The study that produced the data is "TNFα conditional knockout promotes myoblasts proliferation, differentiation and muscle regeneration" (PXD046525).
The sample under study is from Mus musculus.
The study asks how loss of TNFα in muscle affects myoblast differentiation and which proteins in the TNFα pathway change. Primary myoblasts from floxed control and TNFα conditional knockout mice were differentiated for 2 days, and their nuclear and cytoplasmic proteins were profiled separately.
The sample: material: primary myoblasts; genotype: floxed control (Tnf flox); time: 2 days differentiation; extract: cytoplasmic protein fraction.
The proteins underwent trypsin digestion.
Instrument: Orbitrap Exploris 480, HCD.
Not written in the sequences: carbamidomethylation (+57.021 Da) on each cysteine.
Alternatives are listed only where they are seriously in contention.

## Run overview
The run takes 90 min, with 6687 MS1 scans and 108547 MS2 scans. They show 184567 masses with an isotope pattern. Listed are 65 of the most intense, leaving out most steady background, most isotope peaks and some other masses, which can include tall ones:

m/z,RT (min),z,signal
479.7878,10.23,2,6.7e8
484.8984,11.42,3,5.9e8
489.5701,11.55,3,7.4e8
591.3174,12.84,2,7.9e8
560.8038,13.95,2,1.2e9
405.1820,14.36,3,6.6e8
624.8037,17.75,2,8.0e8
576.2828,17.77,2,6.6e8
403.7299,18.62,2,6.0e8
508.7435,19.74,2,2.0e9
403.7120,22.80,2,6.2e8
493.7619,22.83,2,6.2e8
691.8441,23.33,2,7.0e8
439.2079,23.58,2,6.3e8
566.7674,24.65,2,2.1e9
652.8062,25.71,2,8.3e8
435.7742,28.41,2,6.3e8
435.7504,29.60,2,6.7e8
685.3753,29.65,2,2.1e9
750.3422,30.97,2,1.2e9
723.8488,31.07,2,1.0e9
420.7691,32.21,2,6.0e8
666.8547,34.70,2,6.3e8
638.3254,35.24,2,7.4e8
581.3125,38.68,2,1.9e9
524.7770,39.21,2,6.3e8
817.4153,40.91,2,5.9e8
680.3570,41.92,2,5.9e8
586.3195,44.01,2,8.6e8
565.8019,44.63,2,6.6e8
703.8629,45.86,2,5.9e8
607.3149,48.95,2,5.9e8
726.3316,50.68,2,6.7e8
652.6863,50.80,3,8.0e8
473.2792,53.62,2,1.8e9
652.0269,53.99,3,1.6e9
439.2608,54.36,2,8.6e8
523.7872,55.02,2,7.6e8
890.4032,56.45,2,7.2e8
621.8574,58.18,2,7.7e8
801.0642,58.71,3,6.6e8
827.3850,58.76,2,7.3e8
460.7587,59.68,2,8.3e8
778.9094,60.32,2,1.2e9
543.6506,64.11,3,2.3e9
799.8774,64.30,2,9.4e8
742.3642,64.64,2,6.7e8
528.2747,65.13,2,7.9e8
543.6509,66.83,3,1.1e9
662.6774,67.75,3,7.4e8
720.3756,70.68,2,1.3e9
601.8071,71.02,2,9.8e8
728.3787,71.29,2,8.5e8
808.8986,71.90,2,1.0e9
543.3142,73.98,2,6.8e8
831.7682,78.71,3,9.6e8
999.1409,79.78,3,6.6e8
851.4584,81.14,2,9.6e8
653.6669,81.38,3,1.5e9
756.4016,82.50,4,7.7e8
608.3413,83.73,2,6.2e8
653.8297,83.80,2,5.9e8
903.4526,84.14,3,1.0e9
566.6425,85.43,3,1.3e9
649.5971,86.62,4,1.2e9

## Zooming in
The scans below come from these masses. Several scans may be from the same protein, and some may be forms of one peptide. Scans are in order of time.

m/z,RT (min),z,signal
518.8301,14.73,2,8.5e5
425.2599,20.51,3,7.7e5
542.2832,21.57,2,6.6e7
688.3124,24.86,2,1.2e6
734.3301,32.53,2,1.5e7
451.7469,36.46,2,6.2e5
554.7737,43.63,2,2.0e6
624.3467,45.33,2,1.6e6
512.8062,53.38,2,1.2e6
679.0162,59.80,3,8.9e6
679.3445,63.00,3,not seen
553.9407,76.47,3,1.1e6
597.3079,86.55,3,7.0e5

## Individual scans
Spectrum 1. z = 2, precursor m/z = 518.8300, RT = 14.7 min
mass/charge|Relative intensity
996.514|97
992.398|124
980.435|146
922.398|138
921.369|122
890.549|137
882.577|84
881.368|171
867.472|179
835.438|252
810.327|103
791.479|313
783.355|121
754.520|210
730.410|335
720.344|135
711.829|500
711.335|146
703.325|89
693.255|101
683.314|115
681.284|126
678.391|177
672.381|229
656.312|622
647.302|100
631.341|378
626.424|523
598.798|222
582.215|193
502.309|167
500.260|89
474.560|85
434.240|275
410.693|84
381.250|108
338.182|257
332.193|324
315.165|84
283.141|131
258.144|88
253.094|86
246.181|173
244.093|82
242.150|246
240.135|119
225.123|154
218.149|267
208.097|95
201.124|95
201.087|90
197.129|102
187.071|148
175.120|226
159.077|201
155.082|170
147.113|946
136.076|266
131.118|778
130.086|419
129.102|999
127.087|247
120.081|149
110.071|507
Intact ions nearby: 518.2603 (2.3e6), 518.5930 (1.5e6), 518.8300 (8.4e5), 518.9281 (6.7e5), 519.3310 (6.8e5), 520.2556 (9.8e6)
Rank 1: GPQKPAVLVK
Assignment confidence: very strong
Alternative assignments: none
Protein: Dihydroorotate dehydrogenase (quinone), mitochondrial (Dhodh, O35435)
Peak identities:
a2: 127.087
y1-H2O: 129.102
y1-NH3: 130.086
y1: 147.113
b2: 155.082
y2: 246.181
b3: 283.141
internal PAVL: 381.250
y6: 626.424
b7: 678.391
y7: 754.520
b8: 791.479
y8: 882.577
b9: 890.549

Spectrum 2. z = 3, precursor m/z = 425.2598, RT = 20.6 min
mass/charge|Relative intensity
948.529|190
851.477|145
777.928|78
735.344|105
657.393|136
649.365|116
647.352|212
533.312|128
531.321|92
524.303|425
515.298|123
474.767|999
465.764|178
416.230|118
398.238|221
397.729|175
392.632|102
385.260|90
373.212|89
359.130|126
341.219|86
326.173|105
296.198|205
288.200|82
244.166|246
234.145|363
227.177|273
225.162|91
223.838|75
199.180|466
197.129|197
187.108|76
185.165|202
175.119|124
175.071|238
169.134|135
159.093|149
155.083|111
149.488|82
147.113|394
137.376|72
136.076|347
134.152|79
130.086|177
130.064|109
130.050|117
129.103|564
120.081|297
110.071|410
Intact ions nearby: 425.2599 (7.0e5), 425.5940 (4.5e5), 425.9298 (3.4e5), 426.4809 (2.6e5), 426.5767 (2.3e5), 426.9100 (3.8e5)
Rank 1: IIVPGHGLDKPK
Assignment confidence: very strong
Alternative assignments: none
Protein: FK506-binding protein-like (Fkbpl, O35450)
Peak identities:
imm. H: 110.071
y1-H2O: 129.103
y1-NH3: 130.086
y1: 147.113
internal PG: 155.083
internal VP-CO: 169.134
internal VP: 197.129
a2: 199.180
b2: 227.177
y2: 244.166
y7^2: 397.729
y9-H2O^2: 465.764
y9^2: 474.767
y10-H2O^2: 515.298
y10^2: 524.303
y6: 657.393
y8: 851.477
y9: 948.529

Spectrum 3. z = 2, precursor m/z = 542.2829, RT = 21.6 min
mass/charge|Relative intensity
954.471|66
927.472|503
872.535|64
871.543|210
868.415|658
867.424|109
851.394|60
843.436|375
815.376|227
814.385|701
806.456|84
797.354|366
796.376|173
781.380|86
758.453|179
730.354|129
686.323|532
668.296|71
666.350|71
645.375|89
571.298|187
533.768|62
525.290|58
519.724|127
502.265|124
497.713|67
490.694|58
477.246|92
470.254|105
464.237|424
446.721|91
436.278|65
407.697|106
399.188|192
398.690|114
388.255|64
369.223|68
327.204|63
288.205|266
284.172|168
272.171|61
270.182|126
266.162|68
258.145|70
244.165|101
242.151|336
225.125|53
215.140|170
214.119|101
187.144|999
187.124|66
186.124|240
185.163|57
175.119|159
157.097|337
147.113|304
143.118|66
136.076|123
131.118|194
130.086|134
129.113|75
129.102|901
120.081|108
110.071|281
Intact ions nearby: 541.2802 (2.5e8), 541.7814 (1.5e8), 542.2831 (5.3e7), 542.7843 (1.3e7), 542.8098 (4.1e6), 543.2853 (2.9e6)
Rank 1: GVIQDTWHK
Assignment confidence: very strong
Alternative assignments: none
Protein: Ribosome-binding protein 1 (Rrbp1, Q99PL5)
Peak identities:
imm. H: 110.071
a2: 129.102
y1-NH3: 130.086
y1: 147.113
b2: 157.097
internal IQ: 242.151
y2-H2O: 266.162
b3: 270.182
y2: 284.172
y6-H2O^2: 398.690
y6-NH3^2: 399.188
y6^2: 407.697
y7^2: 464.237
y3: 470.254
parent-NH3^2: 533.768
y4: 571.298
y5: 686.323
y6-H2O: 796.376
y6-NH3: 797.354
y6: 814.385
y7: 927.472

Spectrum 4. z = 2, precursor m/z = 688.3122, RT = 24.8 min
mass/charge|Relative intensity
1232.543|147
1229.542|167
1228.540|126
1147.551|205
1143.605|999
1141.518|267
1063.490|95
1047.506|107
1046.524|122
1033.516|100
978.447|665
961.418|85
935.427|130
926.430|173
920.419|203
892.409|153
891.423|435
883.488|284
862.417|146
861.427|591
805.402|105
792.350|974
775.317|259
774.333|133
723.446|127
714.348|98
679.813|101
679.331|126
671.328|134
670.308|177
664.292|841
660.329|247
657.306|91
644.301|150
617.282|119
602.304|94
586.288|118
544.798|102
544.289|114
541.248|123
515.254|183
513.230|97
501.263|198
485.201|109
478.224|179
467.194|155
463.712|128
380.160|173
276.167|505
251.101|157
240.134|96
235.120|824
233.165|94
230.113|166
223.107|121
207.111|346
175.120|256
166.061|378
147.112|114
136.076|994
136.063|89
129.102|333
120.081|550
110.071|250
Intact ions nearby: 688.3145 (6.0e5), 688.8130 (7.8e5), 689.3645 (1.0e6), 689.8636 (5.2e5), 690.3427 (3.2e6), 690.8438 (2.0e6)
Rank 1: FSYSVQGESDTR
Assignment confidence: very strong
Alternative assignments: none
Protein: BRCA2 and CDKN1A-interacting protein (Bccip, Q9CWI3)
Peak identities:
imm. F: 120.081
imm. Y: 136.076
y1: 175.120
a2: 207.111
internal SY-CO: 223.107
internal SY: 251.101
y2: 276.167
b3-H2O: 380.160
b4-H2O: 467.194
y4: 478.224
b4: 485.201
y6: 664.292
y7-H2O: 774.333
y7-NH3: 775.317
y7: 792.350
y8: 891.423
y9-NH3: 961.418
y9: 978.447
y10: 1141.518
y11: 1228.540
y11+i: 1229.542

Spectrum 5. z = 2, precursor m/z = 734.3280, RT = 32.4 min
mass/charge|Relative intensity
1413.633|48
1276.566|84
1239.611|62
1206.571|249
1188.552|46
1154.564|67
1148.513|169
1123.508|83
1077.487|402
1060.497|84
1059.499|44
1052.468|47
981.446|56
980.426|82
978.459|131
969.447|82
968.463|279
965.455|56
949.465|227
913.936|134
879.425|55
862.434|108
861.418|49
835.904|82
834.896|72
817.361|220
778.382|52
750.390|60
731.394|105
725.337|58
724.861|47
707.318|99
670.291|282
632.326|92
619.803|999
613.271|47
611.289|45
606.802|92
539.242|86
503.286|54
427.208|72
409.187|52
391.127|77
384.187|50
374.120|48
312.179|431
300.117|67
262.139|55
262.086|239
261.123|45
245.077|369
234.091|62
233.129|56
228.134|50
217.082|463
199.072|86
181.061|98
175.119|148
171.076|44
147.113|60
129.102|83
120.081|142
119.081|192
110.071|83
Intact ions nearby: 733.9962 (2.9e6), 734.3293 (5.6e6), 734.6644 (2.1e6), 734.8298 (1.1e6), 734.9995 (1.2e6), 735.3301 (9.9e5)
Rank 1: TCEQSMVEQLDK
Assignment confidence: very strong
Alternative assignments: none
Protein: BRCA2 and CDKN1A-interacting protein (Bccip, Q9CWI3)
Peak identities:
y1-H2O: 129.102
y1: 147.113
a2: 234.091
b2: 262.086
y2: 262.139
b3: 391.127
y4: 503.286
y5: 632.326
y6: 731.394
y7: 862.434
y8: 949.465
y9-NH3: 1060.497
y10-H2O: 1188.552
y10: 1206.571

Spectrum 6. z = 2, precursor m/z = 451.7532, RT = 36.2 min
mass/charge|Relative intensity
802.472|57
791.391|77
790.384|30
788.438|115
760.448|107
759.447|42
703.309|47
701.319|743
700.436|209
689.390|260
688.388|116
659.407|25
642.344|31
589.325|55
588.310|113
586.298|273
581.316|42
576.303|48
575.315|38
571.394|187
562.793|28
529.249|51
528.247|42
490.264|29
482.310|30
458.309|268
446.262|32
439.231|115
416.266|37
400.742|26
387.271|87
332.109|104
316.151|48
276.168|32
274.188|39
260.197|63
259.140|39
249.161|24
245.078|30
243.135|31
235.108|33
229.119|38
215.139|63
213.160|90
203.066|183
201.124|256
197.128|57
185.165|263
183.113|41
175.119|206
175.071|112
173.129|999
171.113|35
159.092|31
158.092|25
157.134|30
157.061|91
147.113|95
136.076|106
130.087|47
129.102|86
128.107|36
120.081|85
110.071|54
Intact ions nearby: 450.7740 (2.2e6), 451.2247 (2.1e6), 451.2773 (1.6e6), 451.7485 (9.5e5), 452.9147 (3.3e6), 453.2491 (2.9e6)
Rank 1: SDELALVR
Assignment confidence: very strong
Alternative assignments: none
Protein: Ribosome-binding protein 1 (Rrbp1, Q99PL5)
Peak identities:
y1-NH3: 158.092
a2: 175.071
y1: 175.119
b2: 203.066
y2: 274.188
b3: 332.109
y3: 387.271
y4: 458.309
y5: 571.394
y6: 700.436

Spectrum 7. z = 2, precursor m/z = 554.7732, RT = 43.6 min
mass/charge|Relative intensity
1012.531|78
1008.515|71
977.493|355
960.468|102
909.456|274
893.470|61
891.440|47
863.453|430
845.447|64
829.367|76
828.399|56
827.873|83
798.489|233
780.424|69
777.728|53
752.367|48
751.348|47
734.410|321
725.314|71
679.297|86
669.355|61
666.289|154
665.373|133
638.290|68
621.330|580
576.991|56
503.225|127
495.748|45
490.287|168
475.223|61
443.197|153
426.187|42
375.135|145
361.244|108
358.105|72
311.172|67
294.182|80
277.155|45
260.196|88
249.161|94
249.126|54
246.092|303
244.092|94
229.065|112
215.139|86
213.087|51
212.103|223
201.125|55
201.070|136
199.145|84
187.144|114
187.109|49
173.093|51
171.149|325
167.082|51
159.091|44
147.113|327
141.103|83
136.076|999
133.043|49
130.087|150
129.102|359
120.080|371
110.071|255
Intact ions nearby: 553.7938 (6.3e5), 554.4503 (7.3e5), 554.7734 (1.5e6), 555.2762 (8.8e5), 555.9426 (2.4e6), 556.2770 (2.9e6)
Rank 1: MNEIMETLK
Assignment confidence: very strong
Alternative assignments: none
Protein: BRCA2 and CDKN1A-interacting protein (Bccip, Q9CWI3)
Peak identities:
y1-H2O: 129.102
y1-NH3: 130.087
y1: 147.113
b2-NH3: 229.065
b2: 246.092
y2: 260.196
y5^2: 311.172
b3-NH3: 358.105
y3: 361.244
b3: 375.135
internal IMET: 475.223
y4: 490.287
y5: 621.330
y6: 734.410
y7-H2O: 845.447
y7: 863.453
y8-NH3: 960.468
y8: 977.493

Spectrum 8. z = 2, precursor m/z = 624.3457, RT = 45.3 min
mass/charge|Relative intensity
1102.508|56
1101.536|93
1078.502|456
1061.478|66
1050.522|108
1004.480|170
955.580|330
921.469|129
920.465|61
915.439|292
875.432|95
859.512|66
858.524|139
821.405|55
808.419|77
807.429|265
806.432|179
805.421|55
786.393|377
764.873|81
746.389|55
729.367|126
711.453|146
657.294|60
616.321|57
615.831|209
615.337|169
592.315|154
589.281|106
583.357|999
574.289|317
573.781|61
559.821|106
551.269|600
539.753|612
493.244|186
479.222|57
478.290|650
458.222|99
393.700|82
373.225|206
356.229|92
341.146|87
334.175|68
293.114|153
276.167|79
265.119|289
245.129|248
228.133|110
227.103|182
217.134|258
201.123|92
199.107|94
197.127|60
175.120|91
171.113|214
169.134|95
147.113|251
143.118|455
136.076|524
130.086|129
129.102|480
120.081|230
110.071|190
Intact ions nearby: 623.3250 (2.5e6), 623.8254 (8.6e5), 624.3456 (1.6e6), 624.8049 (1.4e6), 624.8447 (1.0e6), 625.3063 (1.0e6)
Rank 1: EYPFKPPTLR
Assignment confidence: very strong
Alternative assignments: none
Protein: Ubiquitin/ISG15-conjugating enzyme E2 L6 (Ube2l6, Q9QZU9)
Peak identities:
imm. F: 120.081
imm. Y: 136.076
y1: 175.120
a2: 265.119
b2: 293.114
y6^2: 356.229
internal PFK: 373.225
y8^2: 478.290
y9^2: 559.821
y5: 583.357
parent-H2O^2: 615.337
parent-NH3^2: 615.831
y6: 711.453
y7: 858.524
y8: 955.580
Another precursor seems to contribute: FPEEDEILEK (2+), giving y1 147.113, b2 245.129, y6 746.389, y7 875.432, y8 1004.480, y9 1101.536

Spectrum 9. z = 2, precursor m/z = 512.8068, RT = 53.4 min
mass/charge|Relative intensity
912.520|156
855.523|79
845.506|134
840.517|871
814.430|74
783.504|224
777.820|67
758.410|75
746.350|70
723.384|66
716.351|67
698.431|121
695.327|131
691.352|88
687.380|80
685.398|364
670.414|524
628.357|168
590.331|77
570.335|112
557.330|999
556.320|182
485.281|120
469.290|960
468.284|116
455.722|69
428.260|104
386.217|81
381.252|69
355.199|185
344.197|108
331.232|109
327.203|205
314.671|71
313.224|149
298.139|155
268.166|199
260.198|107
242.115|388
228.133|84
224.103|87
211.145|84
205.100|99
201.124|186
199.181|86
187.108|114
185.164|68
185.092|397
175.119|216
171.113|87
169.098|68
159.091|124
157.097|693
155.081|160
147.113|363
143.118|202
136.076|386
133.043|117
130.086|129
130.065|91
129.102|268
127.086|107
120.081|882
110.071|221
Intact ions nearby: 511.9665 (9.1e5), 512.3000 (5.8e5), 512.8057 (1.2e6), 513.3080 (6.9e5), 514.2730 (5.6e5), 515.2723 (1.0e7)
Rank 1: SPGLLPEALK
Assignment confidence: very strong
Alternative assignments: none
Protein: FK506-binding protein-like (Fkbpl, O35450)
Peak identities:
internal PG-CO: 127.086
y1-H2O: 129.102
y1-NH3: 130.086
internal GL-CO: 143.118
y1: 147.113
internal PG: 155.081
a2: 157.097
internal GL: 171.113
b2: 185.092
internal LP: 211.145
b3-H2O: 224.103
b3: 242.115
y2: 260.198
internal PGL: 268.166
internal PEA: 298.139
y3-H2O: 313.224
y6-NH3^2: 327.203
y3: 331.232
b4: 355.199
internal PGLL: 381.252
b5: 468.284
y9^2: 469.290
y5: 557.330
y6: 670.414
y7: 783.504
y8: 840.517

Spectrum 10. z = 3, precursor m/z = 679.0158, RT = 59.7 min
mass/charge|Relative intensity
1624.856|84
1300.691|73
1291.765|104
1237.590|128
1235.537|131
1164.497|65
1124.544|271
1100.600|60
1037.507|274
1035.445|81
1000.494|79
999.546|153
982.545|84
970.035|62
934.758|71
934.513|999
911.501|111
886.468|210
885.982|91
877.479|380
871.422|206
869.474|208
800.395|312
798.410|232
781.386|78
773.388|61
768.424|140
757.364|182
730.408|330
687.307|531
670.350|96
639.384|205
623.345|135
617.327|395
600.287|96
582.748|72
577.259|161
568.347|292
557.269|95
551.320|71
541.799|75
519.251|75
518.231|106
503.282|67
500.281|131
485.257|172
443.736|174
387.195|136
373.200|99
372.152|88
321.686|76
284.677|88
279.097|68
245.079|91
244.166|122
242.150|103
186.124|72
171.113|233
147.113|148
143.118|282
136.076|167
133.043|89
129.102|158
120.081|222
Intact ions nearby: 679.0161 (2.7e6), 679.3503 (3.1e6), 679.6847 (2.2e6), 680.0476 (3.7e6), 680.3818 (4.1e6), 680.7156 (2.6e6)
Rank 1: GKENQLQLSCFINQEVK
Assignment confidence: very strong
Alternative assignments: none
Protein: Ubiquitin carboxyl-terminal hydrolase 14 (Usp14, Q9JMA1)
Peak identities:
imm. F: 120.081
y1-H2O: 129.102
imm. C(cam): 133.043
y1: 147.113
b2: 186.124
internal ENQ: 372.152
y4: 503.282
y8^2: 519.251
b5: 557.269
y5: 617.327
b6: 670.350
y6: 730.408
b7-NH3: 781.386
b7: 798.410
y7: 877.479
b8: 911.501
y8: 1037.507
y9: 1124.544
Another precursor seems to contribute: AFTHTAQYDEAISDYFR (3+), giving y5 687.307, b7 757.364, y6 800.395, b10 1164.497, b11 1235.537

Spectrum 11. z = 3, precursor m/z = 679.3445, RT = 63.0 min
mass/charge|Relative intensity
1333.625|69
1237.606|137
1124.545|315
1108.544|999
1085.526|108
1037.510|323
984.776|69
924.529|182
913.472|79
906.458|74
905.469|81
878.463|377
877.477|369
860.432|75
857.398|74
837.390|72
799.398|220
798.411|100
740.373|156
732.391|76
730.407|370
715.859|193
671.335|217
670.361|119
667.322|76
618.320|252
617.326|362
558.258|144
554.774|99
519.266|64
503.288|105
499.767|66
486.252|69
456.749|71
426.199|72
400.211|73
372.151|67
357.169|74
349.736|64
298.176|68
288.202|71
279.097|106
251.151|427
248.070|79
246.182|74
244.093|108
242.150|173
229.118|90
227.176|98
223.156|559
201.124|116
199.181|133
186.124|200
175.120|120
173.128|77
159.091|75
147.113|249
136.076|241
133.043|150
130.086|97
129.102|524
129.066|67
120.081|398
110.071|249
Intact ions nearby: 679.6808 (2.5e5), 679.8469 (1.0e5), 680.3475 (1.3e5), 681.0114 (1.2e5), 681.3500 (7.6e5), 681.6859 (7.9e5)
Relative to scan 10, this peptide measures about 0.99 Da heavier. The peaks in common include that scan's b2, y1, y4, y5, y6, y7, y8 and y9. Shifted by that mass: that scan's b5 to 558.258, b6 to 671.335, b7 to 799.398.
Rank 1: GKEN(+0.98)QLQLSCFINQEVK
Assignment confidence: strong
Alternative assignments: GKENQ(+0.98)LQLSCFINQEVK (very weak)
Protein: Ubiquitin carboxyl-terminal hydrolase 14 (Usp14, Q9JMA1)
Peak identities under the best match:
imm. F: 120.081
y1-H2O: 129.102
y1-NH3: 130.086
imm. C(cam): 133.043
y1: 147.113
b2: 186.124
y2: 246.182
internal NQE: 372.151
b8^2: 456.749
y4-NH3: 486.252
y4: 503.288
y8^2: 519.266
b5: 558.258
y5: 617.326
b6: 671.335
y6: 730.407
b7: 799.398
y7: 877.477
y8: 1037.510
y9: 1124.545
y10: 1237.606

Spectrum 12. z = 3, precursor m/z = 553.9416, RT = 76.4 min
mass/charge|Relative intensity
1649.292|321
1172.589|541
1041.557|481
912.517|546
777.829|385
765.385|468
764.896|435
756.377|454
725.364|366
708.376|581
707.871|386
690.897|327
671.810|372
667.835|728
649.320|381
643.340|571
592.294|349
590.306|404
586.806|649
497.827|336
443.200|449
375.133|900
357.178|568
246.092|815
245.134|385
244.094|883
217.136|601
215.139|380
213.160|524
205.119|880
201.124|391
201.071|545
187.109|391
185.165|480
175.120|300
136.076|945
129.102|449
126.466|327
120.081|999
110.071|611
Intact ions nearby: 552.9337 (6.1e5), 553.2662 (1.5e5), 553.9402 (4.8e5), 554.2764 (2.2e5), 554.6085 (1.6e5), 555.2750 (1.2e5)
Against scan 7, this peptide measures about 551.27 Da heavier. Shared peaks include that scan's b2 and b3. Moved by the same mass, divided by the ion's charge: scan 7's y3 to 912.517 (y8 here), y4 to 1041.557 (y9 here), y5 to 1172.589 (y10 here), y5^2 to 586.806 (y10^2 here).
Rank 1: MNEIMETLKDHLSV
Assignment confidence: very strong
Alternative assignments: none
Protein: BRCA2 and CDKN1A-interacting protein (Bccip, Q9CWI3)
Peak identities:
imm. H: 110.071
y2-H2O: 187.109
y2: 205.119
b2: 246.092
internal NEI: 357.178
b3: 375.133
y10^2: 586.806
y11^2: 643.340
b11^2: 671.810
y12^2: 707.871
y12^2+i: 708.376
y13-NH3^2: 756.377
y13^2: 764.896
y8: 912.517
y9: 1041.557
y10: 1172.589

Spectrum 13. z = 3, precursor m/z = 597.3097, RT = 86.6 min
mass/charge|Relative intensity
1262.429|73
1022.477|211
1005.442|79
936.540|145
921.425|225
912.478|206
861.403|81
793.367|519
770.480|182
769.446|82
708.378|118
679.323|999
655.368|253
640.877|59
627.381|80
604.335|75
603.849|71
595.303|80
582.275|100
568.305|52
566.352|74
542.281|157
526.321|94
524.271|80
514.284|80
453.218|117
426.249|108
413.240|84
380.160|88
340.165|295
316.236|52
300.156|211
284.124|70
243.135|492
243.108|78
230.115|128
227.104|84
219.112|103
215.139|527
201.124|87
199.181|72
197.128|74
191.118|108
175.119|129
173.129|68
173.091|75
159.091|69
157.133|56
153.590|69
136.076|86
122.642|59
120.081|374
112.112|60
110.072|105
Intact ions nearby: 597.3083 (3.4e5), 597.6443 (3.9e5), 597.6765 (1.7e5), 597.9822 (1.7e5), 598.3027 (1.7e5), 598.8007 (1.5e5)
Rank 1: LELADLLTQNPEMFR
Assignment confidence: very strong
Alternative assignments: none
Protein: Ubiquitin/ISG15-conjugating enzyme E2 L6 (Ube2l6, Q9QZU9)
Peak identities:
imm. F: 120.081
y1: 175.119
a2: 215.139
internal PE: 227.104
internal TQ: 230.115
internal QN: 243.108
b2: 243.135
internal LAD: 300.156
y5^2: 340.165
internal LADL: 413.240
b5-H2O: 524.271
b5: 542.281
y4: 582.275
b6: 655.368
y5: 679.323
y6: 793.367
y7: 921.425
y8-NH3: 1005.442
y8: 1022.477

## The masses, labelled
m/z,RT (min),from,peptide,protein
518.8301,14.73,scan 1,GPQKPAVLVK,Dhodh
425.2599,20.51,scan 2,IIVPGHGLDKPK,Fkbpl
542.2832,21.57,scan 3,GVIQDTWHK,Rrbp1
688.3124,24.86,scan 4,FSYSVQGESDTR,Bccip
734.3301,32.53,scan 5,TCEQSMVEQLDK,Bccip
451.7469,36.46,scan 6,SDELALVR,Rrbp1
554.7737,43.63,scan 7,MNEIMETLK,Bccip
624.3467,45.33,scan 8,EYPFKPPTLR,Ube2l6
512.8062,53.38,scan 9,SPGLLPEALK,Fkbpl
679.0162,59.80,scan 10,GKENQLQLSCFINQEVK,Usp14
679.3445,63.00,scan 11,GKEN(+0.98)QLQLSCFINQEVK (site uncertain),Usp14
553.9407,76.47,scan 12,MNEIMETLKDHLSV,Bccip
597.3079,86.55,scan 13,LELADLLTQNPEMFR,Ube2l6

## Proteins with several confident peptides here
- Scans 2 and 9: 2 peptides of FK506-binding protein-like (Fkbpl, O35450). These scans cover residues 38-47 and 106-117 of its 347 residues.
- Scans 3 and 6: 2 peptides of Ribosome-binding protein 1 (Rrbp1, Q99PL5). These scans cover residues 882-890 and 1447-1454 of its 1605 residues.
- Scans 4, 5, 7 and 12: 4 peptides of BRCA2 and CDKN1A-interacting protein (Bccip, Q9CWI3). These scans cover residues 158-169, 266-277 and 303-316 of its 316 residues.
- Scans 8 and 13: 2 peptides of Ubiquitin/ISG15-conjugating enzyme E2 L6 (Ube2l6, Q9QZU9). These scans cover residues 60-69 and 123-137 of its 153 residues.